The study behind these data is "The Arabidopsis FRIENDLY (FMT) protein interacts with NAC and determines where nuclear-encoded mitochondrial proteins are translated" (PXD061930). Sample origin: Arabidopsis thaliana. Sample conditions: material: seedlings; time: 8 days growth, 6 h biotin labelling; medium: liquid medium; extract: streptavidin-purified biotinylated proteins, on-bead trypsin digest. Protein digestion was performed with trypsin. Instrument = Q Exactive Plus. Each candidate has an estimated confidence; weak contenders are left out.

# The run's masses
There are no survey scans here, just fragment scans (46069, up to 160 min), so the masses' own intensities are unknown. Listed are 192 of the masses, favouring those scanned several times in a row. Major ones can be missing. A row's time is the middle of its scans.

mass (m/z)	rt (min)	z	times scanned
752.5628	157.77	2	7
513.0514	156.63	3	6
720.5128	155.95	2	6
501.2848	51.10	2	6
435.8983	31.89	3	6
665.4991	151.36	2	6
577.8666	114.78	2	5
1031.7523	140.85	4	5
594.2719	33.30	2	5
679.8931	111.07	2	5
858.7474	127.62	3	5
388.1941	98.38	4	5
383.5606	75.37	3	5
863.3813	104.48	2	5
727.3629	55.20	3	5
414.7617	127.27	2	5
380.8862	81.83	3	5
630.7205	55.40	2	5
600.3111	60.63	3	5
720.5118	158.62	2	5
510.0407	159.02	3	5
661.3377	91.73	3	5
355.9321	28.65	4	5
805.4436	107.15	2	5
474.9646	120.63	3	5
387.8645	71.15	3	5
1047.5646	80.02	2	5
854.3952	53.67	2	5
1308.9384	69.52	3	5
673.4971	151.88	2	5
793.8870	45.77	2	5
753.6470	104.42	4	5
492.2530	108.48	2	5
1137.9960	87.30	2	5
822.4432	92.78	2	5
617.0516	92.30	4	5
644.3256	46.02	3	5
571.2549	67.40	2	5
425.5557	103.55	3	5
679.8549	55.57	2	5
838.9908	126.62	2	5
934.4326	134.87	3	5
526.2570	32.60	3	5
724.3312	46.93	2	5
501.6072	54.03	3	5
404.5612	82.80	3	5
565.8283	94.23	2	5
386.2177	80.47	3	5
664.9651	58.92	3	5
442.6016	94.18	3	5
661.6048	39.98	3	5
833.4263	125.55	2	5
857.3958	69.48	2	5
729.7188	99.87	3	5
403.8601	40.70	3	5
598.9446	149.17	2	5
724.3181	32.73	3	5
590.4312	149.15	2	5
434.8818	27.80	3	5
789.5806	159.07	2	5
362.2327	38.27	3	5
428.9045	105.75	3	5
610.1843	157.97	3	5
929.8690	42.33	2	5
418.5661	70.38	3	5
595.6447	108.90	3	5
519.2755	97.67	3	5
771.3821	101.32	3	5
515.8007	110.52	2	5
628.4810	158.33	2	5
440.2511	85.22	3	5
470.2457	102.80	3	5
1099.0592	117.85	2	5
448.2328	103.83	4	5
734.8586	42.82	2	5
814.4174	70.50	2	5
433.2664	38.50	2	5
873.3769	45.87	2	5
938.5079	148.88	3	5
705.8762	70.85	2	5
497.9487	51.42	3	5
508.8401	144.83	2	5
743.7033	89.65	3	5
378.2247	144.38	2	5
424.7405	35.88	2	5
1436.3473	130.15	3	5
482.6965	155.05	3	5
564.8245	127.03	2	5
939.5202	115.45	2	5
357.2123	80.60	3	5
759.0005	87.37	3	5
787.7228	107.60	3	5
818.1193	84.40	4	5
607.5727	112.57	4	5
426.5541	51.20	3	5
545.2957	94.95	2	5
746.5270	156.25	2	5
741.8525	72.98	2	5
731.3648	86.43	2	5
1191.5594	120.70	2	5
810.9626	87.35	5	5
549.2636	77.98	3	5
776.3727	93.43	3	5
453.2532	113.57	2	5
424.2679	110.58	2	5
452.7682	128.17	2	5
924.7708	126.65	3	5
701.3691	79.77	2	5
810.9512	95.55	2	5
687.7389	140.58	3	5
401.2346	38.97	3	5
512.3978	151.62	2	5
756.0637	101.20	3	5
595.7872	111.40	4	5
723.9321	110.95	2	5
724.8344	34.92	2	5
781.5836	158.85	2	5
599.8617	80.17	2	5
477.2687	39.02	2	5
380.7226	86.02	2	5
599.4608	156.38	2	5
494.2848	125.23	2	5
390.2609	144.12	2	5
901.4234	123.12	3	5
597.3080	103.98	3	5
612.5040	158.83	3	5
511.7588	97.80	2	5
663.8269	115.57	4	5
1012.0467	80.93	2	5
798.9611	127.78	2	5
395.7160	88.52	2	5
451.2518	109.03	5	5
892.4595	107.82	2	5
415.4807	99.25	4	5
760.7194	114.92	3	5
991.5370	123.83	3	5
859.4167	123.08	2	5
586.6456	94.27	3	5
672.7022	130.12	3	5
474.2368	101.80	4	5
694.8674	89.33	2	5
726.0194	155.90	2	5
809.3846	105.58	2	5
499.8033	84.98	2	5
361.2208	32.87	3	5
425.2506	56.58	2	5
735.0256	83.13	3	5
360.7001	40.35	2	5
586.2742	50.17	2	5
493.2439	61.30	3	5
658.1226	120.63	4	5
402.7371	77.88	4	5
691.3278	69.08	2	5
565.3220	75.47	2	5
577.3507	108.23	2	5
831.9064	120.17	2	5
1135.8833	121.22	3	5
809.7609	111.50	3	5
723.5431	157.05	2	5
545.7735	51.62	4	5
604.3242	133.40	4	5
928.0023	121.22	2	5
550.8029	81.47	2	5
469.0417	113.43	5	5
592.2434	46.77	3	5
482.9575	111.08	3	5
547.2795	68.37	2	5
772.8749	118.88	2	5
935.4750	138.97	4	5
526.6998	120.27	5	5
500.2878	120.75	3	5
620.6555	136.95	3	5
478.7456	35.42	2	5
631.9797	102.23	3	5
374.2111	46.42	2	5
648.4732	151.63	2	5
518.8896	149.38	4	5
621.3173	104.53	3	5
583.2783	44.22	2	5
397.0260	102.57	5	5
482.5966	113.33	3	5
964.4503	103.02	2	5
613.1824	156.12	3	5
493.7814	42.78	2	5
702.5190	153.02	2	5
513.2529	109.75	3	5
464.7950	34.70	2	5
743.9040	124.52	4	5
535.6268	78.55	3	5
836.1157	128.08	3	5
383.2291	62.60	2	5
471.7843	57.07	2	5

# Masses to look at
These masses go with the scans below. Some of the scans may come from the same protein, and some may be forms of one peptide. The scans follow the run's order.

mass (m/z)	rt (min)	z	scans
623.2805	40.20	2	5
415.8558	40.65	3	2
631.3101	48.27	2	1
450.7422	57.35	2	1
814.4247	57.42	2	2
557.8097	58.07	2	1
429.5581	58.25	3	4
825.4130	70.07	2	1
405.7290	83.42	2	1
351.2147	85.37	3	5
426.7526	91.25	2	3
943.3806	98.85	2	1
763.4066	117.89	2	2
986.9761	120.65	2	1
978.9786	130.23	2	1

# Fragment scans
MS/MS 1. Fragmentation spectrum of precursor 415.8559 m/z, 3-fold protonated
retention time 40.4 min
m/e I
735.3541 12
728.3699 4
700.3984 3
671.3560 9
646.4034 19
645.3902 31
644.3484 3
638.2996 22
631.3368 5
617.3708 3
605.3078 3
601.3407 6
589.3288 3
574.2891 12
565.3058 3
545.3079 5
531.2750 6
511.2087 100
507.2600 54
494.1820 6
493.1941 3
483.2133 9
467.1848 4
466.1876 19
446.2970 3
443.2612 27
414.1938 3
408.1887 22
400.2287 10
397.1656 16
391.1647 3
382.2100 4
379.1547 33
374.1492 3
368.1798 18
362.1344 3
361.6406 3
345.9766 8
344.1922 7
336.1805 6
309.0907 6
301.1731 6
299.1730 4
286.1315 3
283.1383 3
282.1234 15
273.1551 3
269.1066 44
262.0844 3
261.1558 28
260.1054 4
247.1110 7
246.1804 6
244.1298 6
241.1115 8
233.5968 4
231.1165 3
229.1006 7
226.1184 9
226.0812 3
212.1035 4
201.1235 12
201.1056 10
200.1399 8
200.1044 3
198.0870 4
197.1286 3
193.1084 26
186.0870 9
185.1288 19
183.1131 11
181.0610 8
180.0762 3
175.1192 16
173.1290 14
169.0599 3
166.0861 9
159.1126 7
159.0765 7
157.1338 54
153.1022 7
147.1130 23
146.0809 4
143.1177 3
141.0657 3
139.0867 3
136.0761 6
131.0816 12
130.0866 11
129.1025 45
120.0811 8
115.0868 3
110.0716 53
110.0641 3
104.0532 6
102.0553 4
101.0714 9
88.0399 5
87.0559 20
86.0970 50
Candidates:
1) HMQNPMVM[Oxidation]NK - almost certain, 99%
Interpreted peaks:
511.2087: b4
507.2600: y4
110.0716: H immonium
129.1025: y1-H2O
269.1066: b2
379.1547: b3-H2O
261.1558: y2
443.2612: y4-CH4SO
147.1130: y1
638.2996: y5
408.1887: y3
87.0559: N immonium
368.1798: y6++
397.1656: b3
131.0816: y2++
735.3541: y6
130.0866: y1-NH3
201.1056: internal PM-CO
101.0714: Q immonium
483.2133: a4
671.3560: y6-CH4SO
241.1115: a2
247.1110: internal VM[Oxidation]
344.1922: y3-CH4SO
229.1006: internal PM
104.0532: M immonium
494.1820: b4-NH3
336.1805: y6-CH4SO++
244.1298: y2-NH3
212.1035: internal NP
260.1054: internal MQ
262.0844: internal M[Oxidation]N
391.1647: y3-NH3
493.1941: b4-H2O
374.1492: internal MQN
231.1165: internal MV
361.6406: b6-NH3++

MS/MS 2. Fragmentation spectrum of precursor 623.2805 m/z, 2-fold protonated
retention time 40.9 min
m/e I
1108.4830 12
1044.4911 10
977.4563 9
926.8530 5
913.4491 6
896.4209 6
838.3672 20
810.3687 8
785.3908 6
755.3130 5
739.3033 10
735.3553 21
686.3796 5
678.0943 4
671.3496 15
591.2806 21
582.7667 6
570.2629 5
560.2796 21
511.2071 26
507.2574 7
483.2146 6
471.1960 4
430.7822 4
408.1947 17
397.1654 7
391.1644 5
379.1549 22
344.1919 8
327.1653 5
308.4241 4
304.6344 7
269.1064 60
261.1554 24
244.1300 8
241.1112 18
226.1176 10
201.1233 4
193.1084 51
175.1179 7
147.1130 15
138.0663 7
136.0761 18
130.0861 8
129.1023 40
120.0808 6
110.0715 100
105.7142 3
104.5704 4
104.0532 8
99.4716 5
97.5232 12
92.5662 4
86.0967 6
Same neutral mass as scan 1, in a different charge state. Shared peaks include that scan's b2, b3, b4, y1, y2, y3, y4 and y6.
Candidates:
1) HMQNPMVM[Oxidation]NK - almost certain, 99%
Interpreted peaks:
110.0715: H immonium
269.1064: b2
129.1023: y1-H2O
511.2071: b4
261.1554: y2
379.1549: b3-H2O
735.3553: y6
591.2806: prec-CH4SO++
838.3672: b7
241.1112: a2
408.1947: y3
147.1130: y1
1108.4830: y9
1044.4911: y9-CH4SO
739.3033: b6
977.4563: y8
104.0532: M immonium
344.1919: y3-CH4SO
130.0861: y1-NH3
244.1300: y2-NH3
397.1654: b3
304.6344: b5++
507.2574: y4
483.2146: a4
391.1644: y3-NH3

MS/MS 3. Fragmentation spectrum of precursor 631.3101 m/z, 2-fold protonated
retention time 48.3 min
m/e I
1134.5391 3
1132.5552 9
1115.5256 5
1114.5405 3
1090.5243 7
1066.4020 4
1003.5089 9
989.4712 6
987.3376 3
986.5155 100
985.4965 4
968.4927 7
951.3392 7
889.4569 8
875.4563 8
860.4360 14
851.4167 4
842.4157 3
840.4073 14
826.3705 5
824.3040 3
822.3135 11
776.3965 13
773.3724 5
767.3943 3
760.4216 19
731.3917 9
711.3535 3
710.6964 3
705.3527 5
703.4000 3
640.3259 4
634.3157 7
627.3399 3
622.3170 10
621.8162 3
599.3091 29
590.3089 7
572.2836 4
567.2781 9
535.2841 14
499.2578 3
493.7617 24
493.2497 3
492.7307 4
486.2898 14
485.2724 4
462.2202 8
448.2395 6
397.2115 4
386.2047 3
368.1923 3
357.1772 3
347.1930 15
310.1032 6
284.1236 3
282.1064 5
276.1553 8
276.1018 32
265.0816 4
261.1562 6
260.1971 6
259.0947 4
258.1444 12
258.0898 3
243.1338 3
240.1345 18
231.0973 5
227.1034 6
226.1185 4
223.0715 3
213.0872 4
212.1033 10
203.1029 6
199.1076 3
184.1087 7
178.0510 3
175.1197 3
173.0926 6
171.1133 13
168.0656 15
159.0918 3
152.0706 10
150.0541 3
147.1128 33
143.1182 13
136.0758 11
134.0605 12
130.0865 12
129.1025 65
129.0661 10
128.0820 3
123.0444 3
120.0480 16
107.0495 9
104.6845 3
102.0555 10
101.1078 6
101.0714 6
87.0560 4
Candidates:
1) GAM[Oxidation]PEGLKDAEK - almost certain, 99%
Interpreted peaks:
986.5155: y9
129.1025: y1-H2O
147.1128: y1
276.1018: b3
599.3091: prec-CH4SO++
493.7617: y9++
760.4216: y7
347.1930: y3
535.2841: y10-CH4SO++
258.1444: y2-H2O
130.0865: y1-NH3
102.0555: E immonium
212.1033: b3-CH4SO
129.0661: b2
567.2781: y10++
276.1553: y2
889.4569: y8
462.2202: y4
590.3089: y5
101.1078: K immonium
101.0714: a2
640.3259: internal PEGLKD
397.2115: internal PEGL
703.4000: y6
258.0898: b3-H2O
284.1236: internal PEG

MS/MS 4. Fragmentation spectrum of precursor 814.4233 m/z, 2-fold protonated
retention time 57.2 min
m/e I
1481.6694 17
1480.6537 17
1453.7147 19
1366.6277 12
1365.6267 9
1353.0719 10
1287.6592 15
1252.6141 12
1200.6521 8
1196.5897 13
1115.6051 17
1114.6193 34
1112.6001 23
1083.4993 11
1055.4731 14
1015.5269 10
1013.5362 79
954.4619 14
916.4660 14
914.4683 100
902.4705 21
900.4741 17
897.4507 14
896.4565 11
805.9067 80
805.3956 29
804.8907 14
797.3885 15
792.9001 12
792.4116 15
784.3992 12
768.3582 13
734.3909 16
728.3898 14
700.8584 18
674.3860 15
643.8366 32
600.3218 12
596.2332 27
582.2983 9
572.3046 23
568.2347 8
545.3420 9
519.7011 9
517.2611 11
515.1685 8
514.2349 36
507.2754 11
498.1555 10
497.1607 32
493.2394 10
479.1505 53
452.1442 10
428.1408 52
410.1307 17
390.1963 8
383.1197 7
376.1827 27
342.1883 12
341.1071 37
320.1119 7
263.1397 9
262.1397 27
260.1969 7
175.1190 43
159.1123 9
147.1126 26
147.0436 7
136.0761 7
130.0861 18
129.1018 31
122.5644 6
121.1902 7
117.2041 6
Candidates:
1) ANRGDLTPEELKER - almost certain, 99%
Interpreted peaks:
805.9067: prec-NH3++
175.1190: y1
514.2349: b5
1114.6193: y9
643.8366: y11++
1453.7147: b13
900.4741: y7
674.3860: y5
954.4619: b9
1196.5897: b11
342.1883: b3
1083.4993: b10
545.3420: y4

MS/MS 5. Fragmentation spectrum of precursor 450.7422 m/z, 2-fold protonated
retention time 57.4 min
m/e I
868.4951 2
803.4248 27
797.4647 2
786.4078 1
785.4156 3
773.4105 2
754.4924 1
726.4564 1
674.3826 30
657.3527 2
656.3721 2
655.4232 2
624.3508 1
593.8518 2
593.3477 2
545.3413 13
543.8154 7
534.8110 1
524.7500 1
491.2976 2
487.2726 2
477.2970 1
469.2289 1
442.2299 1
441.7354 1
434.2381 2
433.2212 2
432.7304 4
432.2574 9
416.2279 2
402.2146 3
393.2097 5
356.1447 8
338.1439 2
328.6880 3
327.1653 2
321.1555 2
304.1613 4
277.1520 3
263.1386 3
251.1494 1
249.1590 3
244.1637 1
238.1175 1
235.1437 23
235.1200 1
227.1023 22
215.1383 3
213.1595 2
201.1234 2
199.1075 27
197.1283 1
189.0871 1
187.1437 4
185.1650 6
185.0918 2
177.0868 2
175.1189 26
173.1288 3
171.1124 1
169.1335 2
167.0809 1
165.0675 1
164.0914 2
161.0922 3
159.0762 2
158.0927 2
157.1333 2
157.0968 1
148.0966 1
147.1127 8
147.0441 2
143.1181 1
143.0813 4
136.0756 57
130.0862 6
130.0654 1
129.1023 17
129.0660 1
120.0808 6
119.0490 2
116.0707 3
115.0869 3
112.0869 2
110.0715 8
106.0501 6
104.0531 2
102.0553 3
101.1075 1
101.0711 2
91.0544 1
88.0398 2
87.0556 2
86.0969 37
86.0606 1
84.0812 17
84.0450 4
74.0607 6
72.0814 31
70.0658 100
Compared with scan 4, this peptide measures about 727.36 Da lighter. Recurring here: scan 4's y1, y4 and y5. Shifted by that mass: that scan's b9 to 227.1023 (b2 here), b10 to 356.1447 (b3 here), b11 to 469.2289 (b4 here).
Candidates:
1) PEELKER - almost certain, 99%
Interpreted peaks:
70.0658: P immonium
86.0969: L/I immonium
674.3826: y5
803.4248: y6
199.1075: a2
175.1189: y1
227.1023: b2
84.0812: K-NH3 immonium
545.3413: y4
432.2574: y3
356.1447: b3
393.2097: y6-H2O++
84.0450: E-H2O immonium
304.1613: y2
402.2146: y6++
328.6880: y5-H2O++
785.4156: y6-H2O
102.0553: E immonium
112.0869: R-NH3 immonium
656.3721: y5-H2O
158.0927: y1-NH3
657.3527: y5-NH3
469.2289: b4
441.7354: prec-H2O++
442.2299: prec-NH3++
101.1075: K immonium

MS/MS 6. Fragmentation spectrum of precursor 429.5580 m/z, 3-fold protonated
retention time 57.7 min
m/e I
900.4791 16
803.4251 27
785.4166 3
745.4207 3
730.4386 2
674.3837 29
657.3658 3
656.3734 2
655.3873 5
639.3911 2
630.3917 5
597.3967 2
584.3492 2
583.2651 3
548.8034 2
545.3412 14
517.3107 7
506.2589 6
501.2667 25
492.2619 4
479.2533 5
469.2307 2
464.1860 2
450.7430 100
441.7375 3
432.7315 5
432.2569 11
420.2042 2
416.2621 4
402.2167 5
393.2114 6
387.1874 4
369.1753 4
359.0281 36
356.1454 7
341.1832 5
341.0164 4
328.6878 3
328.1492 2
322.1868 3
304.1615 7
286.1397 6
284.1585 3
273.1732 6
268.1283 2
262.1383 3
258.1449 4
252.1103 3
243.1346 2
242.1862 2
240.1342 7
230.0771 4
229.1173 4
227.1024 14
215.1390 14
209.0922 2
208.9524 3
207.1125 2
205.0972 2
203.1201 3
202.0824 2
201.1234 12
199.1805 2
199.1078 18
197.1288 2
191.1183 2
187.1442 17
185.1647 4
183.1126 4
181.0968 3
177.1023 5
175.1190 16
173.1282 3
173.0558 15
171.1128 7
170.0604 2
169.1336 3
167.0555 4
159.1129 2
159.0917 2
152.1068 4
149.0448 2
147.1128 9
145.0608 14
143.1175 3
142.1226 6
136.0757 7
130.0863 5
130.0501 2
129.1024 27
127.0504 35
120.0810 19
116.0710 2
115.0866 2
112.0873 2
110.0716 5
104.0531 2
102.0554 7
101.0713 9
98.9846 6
Relative to scan 4, the neutral mass is about 341.18 Da lighter. Shared peaks include scan 4's y1, y4, y5 and y7. Shifted by that mass: scan 4's b5 to 173.0558 (b2 here).
Candidates:
1) GDLTPEELKER - almost certain, 99%
Interpreted peaks:
450.7430: y7++
674.3837: y5
803.4251: y6
501.2667: y8++
199.1078: internal TP
187.1442: internal LT-CO
900.4791: y7
175.1190: y1
173.0558: b2
545.3412: y4
227.1024: internal PE
215.1390: internal LT
145.0608: a2
201.1234: internal DL-CO
432.2569: y3
102.0554: E immonium
171.1128: internal TP-CO
304.1615: y2
356.1454: internal PEE
393.2114: y6-H2O++
286.1397: b3
273.1732: y4++
402.2167: y6++
369.1753: b4-H2O
229.1173: internal DL
258.1449: a3
387.1874: b4
441.7375: y7-H2O++
328.6878: y5-H2O++
181.0968: internal TP-H2O
785.4166: y6-H2O
243.1346: internal EL
268.1283: b3-H2O
328.1492: internal TPE
242.1862: internal LK
469.2307: internal PEEL
197.1288: internal LT-H2O
548.8034: y9-H2O++
209.0922: internal PE-H2O
656.3734: y5-H2O
112.0873: R-NH3 immonium
Probable co-eluting peptide: NDLTGLAR [z=2] - b2 230.0771, y4 416.2621, y5 517.3107, y6 630.3917, y7 745.4207

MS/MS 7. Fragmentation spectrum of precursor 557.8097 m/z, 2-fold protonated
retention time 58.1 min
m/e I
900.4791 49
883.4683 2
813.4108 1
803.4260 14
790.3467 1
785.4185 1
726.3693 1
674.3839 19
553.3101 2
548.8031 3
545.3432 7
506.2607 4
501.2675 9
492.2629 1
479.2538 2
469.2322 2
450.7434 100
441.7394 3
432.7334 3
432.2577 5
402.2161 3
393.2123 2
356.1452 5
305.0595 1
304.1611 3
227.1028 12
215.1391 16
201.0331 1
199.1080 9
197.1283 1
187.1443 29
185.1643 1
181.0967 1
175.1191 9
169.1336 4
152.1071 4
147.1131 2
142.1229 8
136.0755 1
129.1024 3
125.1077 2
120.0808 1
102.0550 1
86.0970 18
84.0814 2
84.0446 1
Compared with scan 6, this peptide measures about 172.05 Da lighter. The peaks in common include that scan's y3, y4, y5, y6, y6++, y7, y7++ and y8++. Moved by the same mass: that scan's b4 to 215.1391 (b2 here).
Candidates:
1) LTPEELKER - almost certain, 99%
Interpreted peaks:
450.7434: y7++
900.4791: y7
187.1443: a2
674.3839: y5
86.0970: L/I immonium
215.1391: b2
803.4260: y6
227.1028: internal PE
501.2675: y8++
199.1080: internal TP
175.1191: y1
545.3432: y4
356.1452: internal PEE
432.2577: y3
548.8031: prec-H2O++
304.1611: y2
402.2161: y6++
441.7394: y7-H2O++
84.0814: K-NH3 immonium
469.2322: internal PEEL
393.2123: y6-H2O++
492.2629: y8-H2O++
102.0550: E immonium
726.3693: internal PEELKE
785.4185: y6-H2O
84.0446: E-H2O immonium
197.1283: b2-H2O
181.0967: internal TP-H2O

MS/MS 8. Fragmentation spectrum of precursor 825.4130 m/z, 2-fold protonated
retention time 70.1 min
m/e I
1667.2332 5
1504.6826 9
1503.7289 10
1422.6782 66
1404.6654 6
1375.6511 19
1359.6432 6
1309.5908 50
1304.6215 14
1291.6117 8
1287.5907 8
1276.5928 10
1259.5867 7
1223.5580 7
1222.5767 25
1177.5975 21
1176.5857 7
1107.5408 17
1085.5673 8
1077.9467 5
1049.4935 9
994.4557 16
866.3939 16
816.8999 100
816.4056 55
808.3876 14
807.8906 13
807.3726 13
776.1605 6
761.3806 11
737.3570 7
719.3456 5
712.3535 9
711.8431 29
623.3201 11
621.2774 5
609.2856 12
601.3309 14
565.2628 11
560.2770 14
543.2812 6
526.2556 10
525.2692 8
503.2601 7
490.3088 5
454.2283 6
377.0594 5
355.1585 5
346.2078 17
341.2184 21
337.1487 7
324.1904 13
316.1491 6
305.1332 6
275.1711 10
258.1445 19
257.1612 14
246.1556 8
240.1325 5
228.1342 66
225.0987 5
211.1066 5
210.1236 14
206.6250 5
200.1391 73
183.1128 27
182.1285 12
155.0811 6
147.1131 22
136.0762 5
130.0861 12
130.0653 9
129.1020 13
Candidates:
1) QVLSDLQENPSAAQK plus a sodium ion in place of a proton (+21.982 Da), site not determined - highly likely, 90%
Interpreted peaks:
816.8999: prec-NH3++
200.1391: a2
1422.6782: y13
228.1342: b2
816.4056: prec-H2O++
1309.5908: y12
711.8431: y13++
1222.5767: y11
147.1131: y1
341.2184: b3
258.1445: y2-NH3
1375.6511: b13
346.2078: y3
1107.5408: y10
866.3939: y8
994.4557: y9
257.1612: y2-H2O
210.1236: b2-H2O
601.3309: y6
1304.6215: b12
129.1020: y1-H2O
324.1904: b3-NH3
130.0861: y1-NH3
761.3806: y14++
275.1711: y2
1503.7289: b14
526.2556: b5-NH3
1049.4935: b9
1287.5907: b12-NH3
525.2692: b5-H2O
1291.6117: y12-H2O
1404.6654: y13-H2O
543.2812: b5
316.1491: internal LSD
211.1066: b2-NH3

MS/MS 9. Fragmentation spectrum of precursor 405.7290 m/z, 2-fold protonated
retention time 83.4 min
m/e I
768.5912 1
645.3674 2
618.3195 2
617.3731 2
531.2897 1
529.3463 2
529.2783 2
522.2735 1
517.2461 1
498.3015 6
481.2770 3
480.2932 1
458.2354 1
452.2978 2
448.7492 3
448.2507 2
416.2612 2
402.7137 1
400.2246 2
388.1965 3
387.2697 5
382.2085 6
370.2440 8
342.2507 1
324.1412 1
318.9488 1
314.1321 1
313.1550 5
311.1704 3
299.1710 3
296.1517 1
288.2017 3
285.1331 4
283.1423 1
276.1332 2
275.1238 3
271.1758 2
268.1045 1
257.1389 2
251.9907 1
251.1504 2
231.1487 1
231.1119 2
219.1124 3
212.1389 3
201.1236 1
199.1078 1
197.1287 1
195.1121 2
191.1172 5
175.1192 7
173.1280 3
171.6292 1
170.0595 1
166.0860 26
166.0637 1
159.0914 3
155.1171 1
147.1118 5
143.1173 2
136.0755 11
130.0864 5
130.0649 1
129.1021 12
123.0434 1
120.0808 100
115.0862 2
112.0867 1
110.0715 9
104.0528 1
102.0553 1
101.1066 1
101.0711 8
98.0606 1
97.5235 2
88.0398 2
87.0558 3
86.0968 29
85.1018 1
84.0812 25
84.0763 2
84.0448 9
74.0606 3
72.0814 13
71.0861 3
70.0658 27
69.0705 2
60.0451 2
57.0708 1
Candidates: no confident match

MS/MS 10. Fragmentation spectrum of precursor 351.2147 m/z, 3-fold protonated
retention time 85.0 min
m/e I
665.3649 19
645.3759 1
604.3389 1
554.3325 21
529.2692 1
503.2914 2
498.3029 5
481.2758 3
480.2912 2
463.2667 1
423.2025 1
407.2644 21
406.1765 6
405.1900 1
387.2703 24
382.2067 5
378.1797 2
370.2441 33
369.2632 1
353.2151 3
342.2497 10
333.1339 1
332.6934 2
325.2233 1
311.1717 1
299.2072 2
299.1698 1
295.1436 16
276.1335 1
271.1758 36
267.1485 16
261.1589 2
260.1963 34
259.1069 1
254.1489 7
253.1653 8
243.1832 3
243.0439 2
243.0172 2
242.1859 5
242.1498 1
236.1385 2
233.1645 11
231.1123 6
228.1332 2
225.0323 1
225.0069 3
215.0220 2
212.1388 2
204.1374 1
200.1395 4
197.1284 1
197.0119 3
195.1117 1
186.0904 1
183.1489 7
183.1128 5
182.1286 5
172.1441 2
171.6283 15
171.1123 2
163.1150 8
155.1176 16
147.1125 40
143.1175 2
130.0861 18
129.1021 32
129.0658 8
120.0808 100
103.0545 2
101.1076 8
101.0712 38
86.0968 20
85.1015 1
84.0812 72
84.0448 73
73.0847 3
Candidates:
1) KAAVQFFLK - almost certain, 99%
Interpreted peaks:
120.0808: F immonium
84.0448: Q-NH3 immonium
84.0812: K-NH3 immonium
147.1125: y1
101.0712: Q immonium
271.1758: b3
260.1963: y2
370.2441: b4
129.1021: y1-H2O
554.3325: y4
407.2644: y3
86.0968: L/I immonium
665.3649: y5-NH3
130.0861: y1-NH3
267.1485: internal FF-CO
295.1436: internal FF
342.2497: a4
101.1076: a1
253.1653: b3-H2O
254.1489: b3-NH3
182.1286: b2-H2O
242.1859: y2-H2O
498.3029: b5
183.1128: b2-NH3
200.1395: b2
481.2758: b5-NH3
353.2151: b4-NH3
243.1832: a3
171.1123: internal AV
143.1175: internal AV-CO
261.1589: y6+++
172.1441: a2
228.1332: internal VQ
480.2912: b5-H2O
299.1698: internal AVQ
276.1335: internal QF
423.2025: internal QFF
242.1498: internal AAV
204.1374: y3++
645.3759: b6

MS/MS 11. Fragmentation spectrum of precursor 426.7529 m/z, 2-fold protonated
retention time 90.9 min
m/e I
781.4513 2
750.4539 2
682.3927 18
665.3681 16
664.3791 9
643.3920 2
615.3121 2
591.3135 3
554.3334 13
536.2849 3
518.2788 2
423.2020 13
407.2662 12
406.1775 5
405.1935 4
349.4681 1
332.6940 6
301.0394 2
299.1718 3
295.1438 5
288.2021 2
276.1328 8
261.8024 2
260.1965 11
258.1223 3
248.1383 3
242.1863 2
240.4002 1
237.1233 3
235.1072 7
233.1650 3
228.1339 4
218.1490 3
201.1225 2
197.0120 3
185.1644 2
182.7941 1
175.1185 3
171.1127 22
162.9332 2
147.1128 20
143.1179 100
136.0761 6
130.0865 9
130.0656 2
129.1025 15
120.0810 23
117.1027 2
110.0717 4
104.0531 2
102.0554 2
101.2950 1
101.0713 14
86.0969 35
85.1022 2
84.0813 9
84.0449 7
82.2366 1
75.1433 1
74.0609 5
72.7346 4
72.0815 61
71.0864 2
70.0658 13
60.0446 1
Against scan 10, this peptide measures about 199.13 Da lighter. Shared peaks include that scan's y1, y2, y3 and y4. Moved by the same mass: scan 10's b4 to 171.1127 (b2 here), b5 to 299.1718 (b3 here).
Candidates:
1) AVQFFLK - almost certain, 99%
Interpreted peaks:
143.1179: a2
72.0815: V immonium
86.0969: L/I immonium
120.0810: F immonium
171.1127: b2
147.1128: y1
682.3927: y5
665.3681: y5-NH3
129.1025: y1-H2O
101.0713: Q immonium
423.2020: internal QFF
554.3334: y4
407.2662: y3
260.1965: y2
84.0813: K-NH3 immonium
130.0865: y1-NH3
276.1328: internal QF
84.0449: Q-NH3 immonium
295.1438: internal FF
228.1339: internal VQ
248.1383: internal QF-CO
536.2849: internal QFFL
299.1718: b3
242.1863: y2-H2O

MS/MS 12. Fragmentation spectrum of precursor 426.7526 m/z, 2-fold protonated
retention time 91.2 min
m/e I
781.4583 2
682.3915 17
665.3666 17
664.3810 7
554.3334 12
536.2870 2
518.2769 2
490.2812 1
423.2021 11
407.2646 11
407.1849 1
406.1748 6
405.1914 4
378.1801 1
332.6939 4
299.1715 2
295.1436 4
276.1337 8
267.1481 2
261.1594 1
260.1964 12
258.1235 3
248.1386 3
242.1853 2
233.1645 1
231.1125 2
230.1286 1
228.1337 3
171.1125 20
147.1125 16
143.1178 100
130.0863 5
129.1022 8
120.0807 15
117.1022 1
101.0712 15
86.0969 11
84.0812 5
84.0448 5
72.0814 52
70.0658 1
Same precursor as scan 11 and at about the same time. Shared peaks include that scan's b2, b3, y1, y2, y3, y4 and y5.
Candidates:
1) AVQFFLK - almost certain, 99%
Interpreted peaks:
143.1178: a2
72.0814: V immonium
171.1125: b2
665.3666: y5-NH3
682.3915: y5
147.1125: y1
101.0712: Q immonium
120.0807: F immonium
260.1964: y2
554.3334: y4
423.2021: internal QFF
407.2646: y3
86.0969: L/I immonium
276.1337: internal QF
129.1022: y1-H2O
130.0863: y1-NH3
84.0448: Q-NH3 immonium
84.0812: K-NH3 immonium
295.1436: internal FF
228.1337: internal VQ
248.1386: internal QF-CO
267.1481: internal FF-CO
242.1853: y2-H2O
536.2870: internal QFFL
299.1715: b3
781.4583: y6
233.1645: internal FL-CO
261.1594: internal FL

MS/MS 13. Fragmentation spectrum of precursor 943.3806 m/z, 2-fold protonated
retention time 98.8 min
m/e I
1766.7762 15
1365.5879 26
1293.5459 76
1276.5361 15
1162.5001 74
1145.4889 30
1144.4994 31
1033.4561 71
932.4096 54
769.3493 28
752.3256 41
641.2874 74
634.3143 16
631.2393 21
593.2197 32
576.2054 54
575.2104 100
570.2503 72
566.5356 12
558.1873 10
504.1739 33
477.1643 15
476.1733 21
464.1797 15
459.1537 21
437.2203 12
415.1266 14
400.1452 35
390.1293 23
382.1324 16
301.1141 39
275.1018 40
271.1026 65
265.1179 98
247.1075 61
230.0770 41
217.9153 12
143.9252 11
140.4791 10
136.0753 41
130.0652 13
Candidates:
1) EYDNAMETYQAGLEHD - almost certain, 99%
Interpreted peaks:
575.2104: b5-H2O
265.1179: a2
1293.5459: y11
641.2874: y6
1162.5001: y10
570.2503: y5
1033.4561: y9
271.1026: y2
932.4096: y8
752.3256: y7-NH3
136.0753: Y immonium
230.0770: internal DN
275.1018: b2-H2O
301.1141: internal DNA
400.1452: y3
504.1739: b4-H2O
593.2197: b5
769.3493: y7
390.1293: b3-H2O
382.1324: y3-H2O
464.1797: internal YDNA

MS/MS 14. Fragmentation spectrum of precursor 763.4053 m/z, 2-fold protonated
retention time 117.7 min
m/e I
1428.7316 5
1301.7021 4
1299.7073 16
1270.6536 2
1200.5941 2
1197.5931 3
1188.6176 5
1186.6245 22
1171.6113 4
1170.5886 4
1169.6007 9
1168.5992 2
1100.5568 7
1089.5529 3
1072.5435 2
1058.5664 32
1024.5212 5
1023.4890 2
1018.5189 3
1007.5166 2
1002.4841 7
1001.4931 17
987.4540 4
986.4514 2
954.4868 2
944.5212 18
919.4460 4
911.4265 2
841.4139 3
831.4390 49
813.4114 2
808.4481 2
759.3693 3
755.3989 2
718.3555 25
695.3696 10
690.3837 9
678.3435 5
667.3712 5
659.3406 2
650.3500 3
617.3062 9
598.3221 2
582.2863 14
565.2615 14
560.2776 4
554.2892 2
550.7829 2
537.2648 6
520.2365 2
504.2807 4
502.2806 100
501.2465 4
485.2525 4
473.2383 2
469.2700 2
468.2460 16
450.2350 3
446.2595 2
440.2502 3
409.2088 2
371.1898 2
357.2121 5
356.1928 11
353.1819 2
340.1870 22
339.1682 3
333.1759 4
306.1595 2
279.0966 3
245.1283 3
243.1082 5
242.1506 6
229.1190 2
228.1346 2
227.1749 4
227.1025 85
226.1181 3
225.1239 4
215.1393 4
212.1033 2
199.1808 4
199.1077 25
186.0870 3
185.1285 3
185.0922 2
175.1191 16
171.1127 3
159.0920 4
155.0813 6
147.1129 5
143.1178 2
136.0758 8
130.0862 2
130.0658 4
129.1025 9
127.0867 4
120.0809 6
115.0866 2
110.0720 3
Candidates:
1) PEIQNILTDPVMR - almost certain, 99%
Interpreted peaks:
502.2806: y4
227.1025: b2
831.4390: y7
1058.5664: y9
199.1077: a2
718.3555: y6
1186.6245: y10
340.1870: b3
944.5212: y8
175.1191: y1
468.2460: b4
1299.7073: y11
582.2863: b5
565.2615: b5-NH3
356.1928: internal IQN
695.3696: b6
1169.6007: y10-NH3
617.3062: y5
242.1506: internal IQ
243.1082: internal QN
1024.5212: b9
678.3435: b6-NH3
199.1808: internal IL-CO
227.1749: internal IL
485.2525: y4-NH3
215.1393: internal LT
440.2502: a4
450.2350: b4-H2O
306.1595: y2
808.4481: b7
353.1819: internal EIQ-H2O
371.1898: internal EIQ
554.2892: a5
228.1346: internal NI

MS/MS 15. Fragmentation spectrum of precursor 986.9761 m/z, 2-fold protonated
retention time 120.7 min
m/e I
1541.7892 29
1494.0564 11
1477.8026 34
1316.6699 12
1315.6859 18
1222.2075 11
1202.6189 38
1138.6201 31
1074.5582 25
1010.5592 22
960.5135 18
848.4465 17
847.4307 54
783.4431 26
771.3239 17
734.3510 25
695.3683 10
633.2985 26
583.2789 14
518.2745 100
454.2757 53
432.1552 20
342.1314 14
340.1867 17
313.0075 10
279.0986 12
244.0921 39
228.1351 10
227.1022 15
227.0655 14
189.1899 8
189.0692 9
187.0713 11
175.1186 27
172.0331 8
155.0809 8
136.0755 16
Candidates:
1) GMQDPEIQNILTDPVM[Oxidation]R - almost certain, 99%
Interpreted peaks:
518.2745: y4
847.4307: y7
454.2757: y4-CH4SO
244.0921: internal QD
1202.6189: y10
1477.8026: y13-CH4SO
1138.6201: y10-CH4SO
1541.7892: y13
175.1186: y1
633.2985: y5
1074.5582: y9
734.3510: y6
1010.5592: y9-CH4SO
432.1552: b4
960.5135: y8
1315.6859: y11
340.1867: internal PEI
771.3239: b7
227.1022: internal PE
342.1314: internal DPE
695.3683: internal PEIQNI
228.1351: internal NI
189.0692: b2

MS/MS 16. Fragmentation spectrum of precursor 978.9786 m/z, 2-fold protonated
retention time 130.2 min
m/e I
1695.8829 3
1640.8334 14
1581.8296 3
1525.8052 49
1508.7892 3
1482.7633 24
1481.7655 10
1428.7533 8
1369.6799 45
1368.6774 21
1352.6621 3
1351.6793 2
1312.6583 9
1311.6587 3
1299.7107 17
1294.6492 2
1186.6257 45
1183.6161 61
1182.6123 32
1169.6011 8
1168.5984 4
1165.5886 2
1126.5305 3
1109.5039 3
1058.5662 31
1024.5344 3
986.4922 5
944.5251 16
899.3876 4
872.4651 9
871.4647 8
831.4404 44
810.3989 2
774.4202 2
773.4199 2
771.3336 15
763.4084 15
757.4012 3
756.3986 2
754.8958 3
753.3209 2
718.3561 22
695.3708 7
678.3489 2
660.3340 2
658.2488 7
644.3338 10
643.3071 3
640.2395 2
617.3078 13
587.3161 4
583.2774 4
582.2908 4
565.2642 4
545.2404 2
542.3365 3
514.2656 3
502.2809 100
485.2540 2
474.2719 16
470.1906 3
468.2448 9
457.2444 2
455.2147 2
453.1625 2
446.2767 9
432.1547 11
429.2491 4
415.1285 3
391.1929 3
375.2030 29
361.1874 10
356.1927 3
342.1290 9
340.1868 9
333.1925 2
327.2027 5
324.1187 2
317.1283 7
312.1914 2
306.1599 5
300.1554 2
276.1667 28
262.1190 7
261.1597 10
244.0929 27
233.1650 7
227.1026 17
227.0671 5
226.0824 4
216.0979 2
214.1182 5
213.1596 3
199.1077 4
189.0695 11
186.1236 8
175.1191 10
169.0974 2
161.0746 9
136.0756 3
Against scan 15, this peptide measures about 15.99 Da lighter. The peaks in common include scan 15's b2, b4, b7 and y1. Moved by the same mass: scan 15's y4 to 502.2809, y5 to 617.3078, y6 to 718.3561, y7 to 831.4404, y8 to 944.5251.
Candidates:
1) GMQDPEIQNILTDPVMR - almost certain, 99%
Interpreted peaks:
502.2809: y4
1525.8052: y13
1186.6257: y10
831.4404: y7
1058.5662: y9
244.0929: internal QD
718.3561: y6
1299.7107: y11
227.1026: internal PE
944.5251: y8
763.4084: y13++
771.3336: b7
1640.8334: y14
617.3078: y5
432.1547: b4
189.0695: b2
175.1191: y1
340.1868: internal PEI
161.0746: a2
342.1290: internal DPE
468.2448: internal PEIQ
1169.6011: y10-NH3
1428.7533: y12
695.3708: internal PEIQNI
317.1283: b3
658.2488: b6
306.1599: y2
199.1077: internal PE-CO
582.2908: internal PEIQN
899.3876: b8
1126.5305: b10
1109.5039: b10-NH3
1508.7892: y13-NH3
470.1906: internal QDPE
356.1927: internal IQN
754.8958: y13-NH3++
415.1285: b4-NH3
324.1187: internal DPE-H2O
640.2395: b6-H2O
216.0979: internal QD-CO
455.2147: internal DPEI
753.3209: b7-H2O
485.2540: y4-NH3
Probable co-eluting peptide: IFNVLGEPVDNLGPVDTR [z=2] - b2 261.1597, y2 276.1667, b3 375.2030, y3 391.1929, b4 474.2719, y5 587.3161, y6 644.3338, b7 773.4199, y8 871.4647, y9 986.4922, y11 1182.6123, y12 1311.6587, y13 1368.6774, y14 1481.7655

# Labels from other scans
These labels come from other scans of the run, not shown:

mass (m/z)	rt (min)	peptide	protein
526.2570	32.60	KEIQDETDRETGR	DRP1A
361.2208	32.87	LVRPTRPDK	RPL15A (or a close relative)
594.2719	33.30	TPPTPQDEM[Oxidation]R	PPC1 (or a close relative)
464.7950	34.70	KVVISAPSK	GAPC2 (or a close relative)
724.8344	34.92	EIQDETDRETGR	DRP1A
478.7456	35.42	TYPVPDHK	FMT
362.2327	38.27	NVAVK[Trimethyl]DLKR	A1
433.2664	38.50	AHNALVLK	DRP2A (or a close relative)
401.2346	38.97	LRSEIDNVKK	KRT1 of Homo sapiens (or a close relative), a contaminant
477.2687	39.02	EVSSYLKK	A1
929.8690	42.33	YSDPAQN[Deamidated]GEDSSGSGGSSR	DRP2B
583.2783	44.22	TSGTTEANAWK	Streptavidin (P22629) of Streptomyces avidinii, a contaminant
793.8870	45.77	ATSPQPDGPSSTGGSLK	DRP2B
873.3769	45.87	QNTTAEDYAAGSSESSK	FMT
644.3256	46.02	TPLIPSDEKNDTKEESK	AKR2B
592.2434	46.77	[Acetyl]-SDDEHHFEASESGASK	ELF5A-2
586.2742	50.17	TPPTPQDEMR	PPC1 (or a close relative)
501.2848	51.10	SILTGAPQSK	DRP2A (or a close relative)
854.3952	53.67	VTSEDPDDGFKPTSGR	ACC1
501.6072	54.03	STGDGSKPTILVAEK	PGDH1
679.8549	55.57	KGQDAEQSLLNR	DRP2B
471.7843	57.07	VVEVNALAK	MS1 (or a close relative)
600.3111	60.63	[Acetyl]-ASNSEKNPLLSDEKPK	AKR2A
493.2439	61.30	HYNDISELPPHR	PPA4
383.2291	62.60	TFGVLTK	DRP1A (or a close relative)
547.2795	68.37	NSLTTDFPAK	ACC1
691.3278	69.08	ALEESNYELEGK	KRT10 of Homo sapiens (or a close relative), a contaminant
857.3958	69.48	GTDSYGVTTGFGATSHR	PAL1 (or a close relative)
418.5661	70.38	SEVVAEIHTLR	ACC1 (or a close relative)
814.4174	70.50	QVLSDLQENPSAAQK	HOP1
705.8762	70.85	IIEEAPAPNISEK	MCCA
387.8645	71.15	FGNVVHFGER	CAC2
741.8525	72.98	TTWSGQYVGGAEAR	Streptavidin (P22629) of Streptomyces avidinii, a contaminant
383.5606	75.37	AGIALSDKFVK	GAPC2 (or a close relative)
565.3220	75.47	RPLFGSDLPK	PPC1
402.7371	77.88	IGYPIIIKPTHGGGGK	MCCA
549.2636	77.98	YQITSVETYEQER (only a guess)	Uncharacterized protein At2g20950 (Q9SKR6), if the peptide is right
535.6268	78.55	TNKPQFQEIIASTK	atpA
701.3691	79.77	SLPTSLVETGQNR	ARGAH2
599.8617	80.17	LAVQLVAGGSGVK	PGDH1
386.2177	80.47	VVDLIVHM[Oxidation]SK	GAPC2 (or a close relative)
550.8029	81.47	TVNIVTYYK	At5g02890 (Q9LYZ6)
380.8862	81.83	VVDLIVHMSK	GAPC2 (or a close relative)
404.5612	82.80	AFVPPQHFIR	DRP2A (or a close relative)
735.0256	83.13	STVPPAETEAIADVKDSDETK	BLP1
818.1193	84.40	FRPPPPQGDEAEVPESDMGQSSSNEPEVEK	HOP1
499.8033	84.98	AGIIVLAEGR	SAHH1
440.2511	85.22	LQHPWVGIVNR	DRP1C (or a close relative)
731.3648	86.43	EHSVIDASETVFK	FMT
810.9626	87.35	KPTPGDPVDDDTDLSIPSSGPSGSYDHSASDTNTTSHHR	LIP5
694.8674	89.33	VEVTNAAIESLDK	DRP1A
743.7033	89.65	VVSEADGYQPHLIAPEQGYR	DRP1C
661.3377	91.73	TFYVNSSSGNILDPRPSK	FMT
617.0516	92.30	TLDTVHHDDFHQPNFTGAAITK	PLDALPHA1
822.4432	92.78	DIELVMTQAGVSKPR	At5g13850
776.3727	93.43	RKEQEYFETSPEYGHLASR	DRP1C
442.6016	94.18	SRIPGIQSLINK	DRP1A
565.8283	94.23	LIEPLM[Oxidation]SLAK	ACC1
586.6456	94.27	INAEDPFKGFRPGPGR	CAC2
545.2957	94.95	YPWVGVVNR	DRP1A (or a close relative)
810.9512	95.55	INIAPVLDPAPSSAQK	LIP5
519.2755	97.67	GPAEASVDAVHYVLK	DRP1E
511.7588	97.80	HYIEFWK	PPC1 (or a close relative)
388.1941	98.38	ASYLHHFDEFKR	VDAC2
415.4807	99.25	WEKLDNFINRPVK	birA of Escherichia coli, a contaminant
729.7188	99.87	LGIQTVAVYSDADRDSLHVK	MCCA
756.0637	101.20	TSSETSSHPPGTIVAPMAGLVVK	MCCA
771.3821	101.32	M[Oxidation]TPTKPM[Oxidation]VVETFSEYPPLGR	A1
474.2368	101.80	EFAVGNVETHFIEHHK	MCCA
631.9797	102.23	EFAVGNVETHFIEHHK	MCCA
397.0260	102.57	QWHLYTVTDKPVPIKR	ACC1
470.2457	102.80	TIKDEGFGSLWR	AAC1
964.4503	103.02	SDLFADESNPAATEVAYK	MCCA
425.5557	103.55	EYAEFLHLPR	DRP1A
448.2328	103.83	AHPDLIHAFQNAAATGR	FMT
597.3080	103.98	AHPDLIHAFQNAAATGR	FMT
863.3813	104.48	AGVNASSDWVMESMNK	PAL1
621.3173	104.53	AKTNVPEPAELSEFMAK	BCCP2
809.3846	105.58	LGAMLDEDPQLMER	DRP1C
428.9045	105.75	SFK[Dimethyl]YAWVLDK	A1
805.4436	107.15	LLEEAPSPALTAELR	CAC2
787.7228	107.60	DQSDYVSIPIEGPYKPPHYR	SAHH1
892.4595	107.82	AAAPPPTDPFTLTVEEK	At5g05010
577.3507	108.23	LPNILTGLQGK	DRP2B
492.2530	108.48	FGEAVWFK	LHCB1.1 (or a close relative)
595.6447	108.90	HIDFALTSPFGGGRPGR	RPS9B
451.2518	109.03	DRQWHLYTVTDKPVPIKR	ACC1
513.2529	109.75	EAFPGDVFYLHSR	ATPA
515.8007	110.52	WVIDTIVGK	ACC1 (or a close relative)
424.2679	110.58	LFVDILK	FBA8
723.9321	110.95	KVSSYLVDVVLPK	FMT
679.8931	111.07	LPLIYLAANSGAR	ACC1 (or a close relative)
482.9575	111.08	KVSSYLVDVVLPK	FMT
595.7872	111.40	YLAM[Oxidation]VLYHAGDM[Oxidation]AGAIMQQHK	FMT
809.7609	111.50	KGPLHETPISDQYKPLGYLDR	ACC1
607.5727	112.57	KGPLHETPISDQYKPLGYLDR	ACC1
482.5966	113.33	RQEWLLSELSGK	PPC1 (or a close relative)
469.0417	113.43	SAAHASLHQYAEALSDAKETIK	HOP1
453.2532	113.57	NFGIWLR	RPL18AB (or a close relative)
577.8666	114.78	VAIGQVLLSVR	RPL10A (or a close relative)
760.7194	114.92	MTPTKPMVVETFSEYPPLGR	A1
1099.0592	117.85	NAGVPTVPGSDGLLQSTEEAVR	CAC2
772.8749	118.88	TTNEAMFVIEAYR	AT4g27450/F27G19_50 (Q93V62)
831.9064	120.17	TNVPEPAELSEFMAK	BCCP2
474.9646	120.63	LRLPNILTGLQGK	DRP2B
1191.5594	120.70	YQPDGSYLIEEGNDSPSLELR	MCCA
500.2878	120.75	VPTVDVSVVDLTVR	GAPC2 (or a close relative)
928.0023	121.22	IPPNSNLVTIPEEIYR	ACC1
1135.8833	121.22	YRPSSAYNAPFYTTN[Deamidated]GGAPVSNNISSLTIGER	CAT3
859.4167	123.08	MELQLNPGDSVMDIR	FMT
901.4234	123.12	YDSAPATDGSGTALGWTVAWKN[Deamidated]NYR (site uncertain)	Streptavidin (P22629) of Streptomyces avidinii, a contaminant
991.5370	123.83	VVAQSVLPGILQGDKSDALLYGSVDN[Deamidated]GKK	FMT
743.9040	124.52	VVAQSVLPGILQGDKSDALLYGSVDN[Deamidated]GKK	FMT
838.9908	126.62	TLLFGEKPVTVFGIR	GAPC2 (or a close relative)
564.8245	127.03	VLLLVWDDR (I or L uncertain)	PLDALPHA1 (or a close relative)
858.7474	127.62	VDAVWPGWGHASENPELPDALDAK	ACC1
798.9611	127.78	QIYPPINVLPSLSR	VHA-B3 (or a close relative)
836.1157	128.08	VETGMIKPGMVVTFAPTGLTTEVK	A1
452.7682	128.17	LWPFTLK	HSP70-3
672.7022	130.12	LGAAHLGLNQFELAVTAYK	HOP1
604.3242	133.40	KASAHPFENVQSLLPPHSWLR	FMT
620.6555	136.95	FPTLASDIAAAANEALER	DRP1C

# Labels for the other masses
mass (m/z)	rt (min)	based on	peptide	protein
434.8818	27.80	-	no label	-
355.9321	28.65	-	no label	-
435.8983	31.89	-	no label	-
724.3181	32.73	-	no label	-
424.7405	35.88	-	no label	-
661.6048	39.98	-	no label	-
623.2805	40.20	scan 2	HMQNPMVM[Oxidation]NK	HOP1
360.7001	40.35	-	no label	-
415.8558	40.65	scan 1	HMQNPMVM[Oxidation]NK	HOP1
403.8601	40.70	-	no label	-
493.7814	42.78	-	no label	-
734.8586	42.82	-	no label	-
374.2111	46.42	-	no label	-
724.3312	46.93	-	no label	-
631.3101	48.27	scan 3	GAM[Oxidation]PEGLKDAEK	HOP1 (or a close relative)
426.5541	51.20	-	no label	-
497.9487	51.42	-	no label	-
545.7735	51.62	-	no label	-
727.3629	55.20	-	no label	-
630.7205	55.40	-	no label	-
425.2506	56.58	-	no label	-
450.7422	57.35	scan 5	PEELKER	HOP1 (or a close relative)
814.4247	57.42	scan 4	ANRGDLTPEELKER	HOP1 (or a close relative)
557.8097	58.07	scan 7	LTPEELKER	HOP1 (or a close relative)
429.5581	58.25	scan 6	GDLTPEELKER	HOP1 (or a close relative)
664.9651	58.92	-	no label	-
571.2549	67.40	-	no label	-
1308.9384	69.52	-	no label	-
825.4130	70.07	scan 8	QVLSDLQENPSAAQK with a sodium ion in place of a proton (+21.982 Da) (unlocalised)	HOP1
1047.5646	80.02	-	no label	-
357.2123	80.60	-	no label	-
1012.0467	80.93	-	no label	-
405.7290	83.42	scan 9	no label	-
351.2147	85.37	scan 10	KAAVQFFLK	HOP1
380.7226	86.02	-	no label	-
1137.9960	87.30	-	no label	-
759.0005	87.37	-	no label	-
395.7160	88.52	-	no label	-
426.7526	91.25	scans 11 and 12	AVQFFLK	HOP1
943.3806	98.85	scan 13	EYDNAMETYQAGLEHD	HOP1
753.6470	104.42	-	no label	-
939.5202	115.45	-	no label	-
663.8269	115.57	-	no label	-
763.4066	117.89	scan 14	PEIQNILTDPVMR	HOP1 (or a close relative)
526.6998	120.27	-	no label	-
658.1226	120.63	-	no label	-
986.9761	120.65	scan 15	GMQDPEIQNILTDPVM[Oxidation]R	HOP1 (or a close relative)
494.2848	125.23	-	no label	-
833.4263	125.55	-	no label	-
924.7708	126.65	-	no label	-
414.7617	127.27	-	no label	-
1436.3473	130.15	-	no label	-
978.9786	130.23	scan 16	GMQDPEIQNILTDPVMR	HOP1 (or a close relative)
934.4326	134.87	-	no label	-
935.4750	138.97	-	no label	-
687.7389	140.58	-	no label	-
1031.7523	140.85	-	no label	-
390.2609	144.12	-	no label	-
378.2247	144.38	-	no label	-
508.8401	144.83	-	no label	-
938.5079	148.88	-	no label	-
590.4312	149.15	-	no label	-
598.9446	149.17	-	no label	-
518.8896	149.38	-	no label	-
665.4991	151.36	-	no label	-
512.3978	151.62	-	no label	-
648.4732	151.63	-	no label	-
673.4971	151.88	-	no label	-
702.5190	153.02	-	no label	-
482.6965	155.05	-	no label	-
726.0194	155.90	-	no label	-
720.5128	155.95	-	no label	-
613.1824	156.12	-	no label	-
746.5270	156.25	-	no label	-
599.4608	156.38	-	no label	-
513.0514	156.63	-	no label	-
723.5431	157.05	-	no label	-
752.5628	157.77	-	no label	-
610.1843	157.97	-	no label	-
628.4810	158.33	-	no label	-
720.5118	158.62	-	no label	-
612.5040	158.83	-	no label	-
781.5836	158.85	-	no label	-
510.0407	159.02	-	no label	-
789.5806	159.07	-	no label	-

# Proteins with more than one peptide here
- Scans 1, 2, 3, 4, 5, 6, 7, 8, 10, 11, 12, 13, 14, 15 and 16: 12 peptides of Hsp70-Hsp90 organizing protein 1 (HOP1, Q9LNB6). These scans cover residues 431-442, 457-481, 501-514 and 518-559 of its 572 residues. 7 of the peptides could also come from a close relative.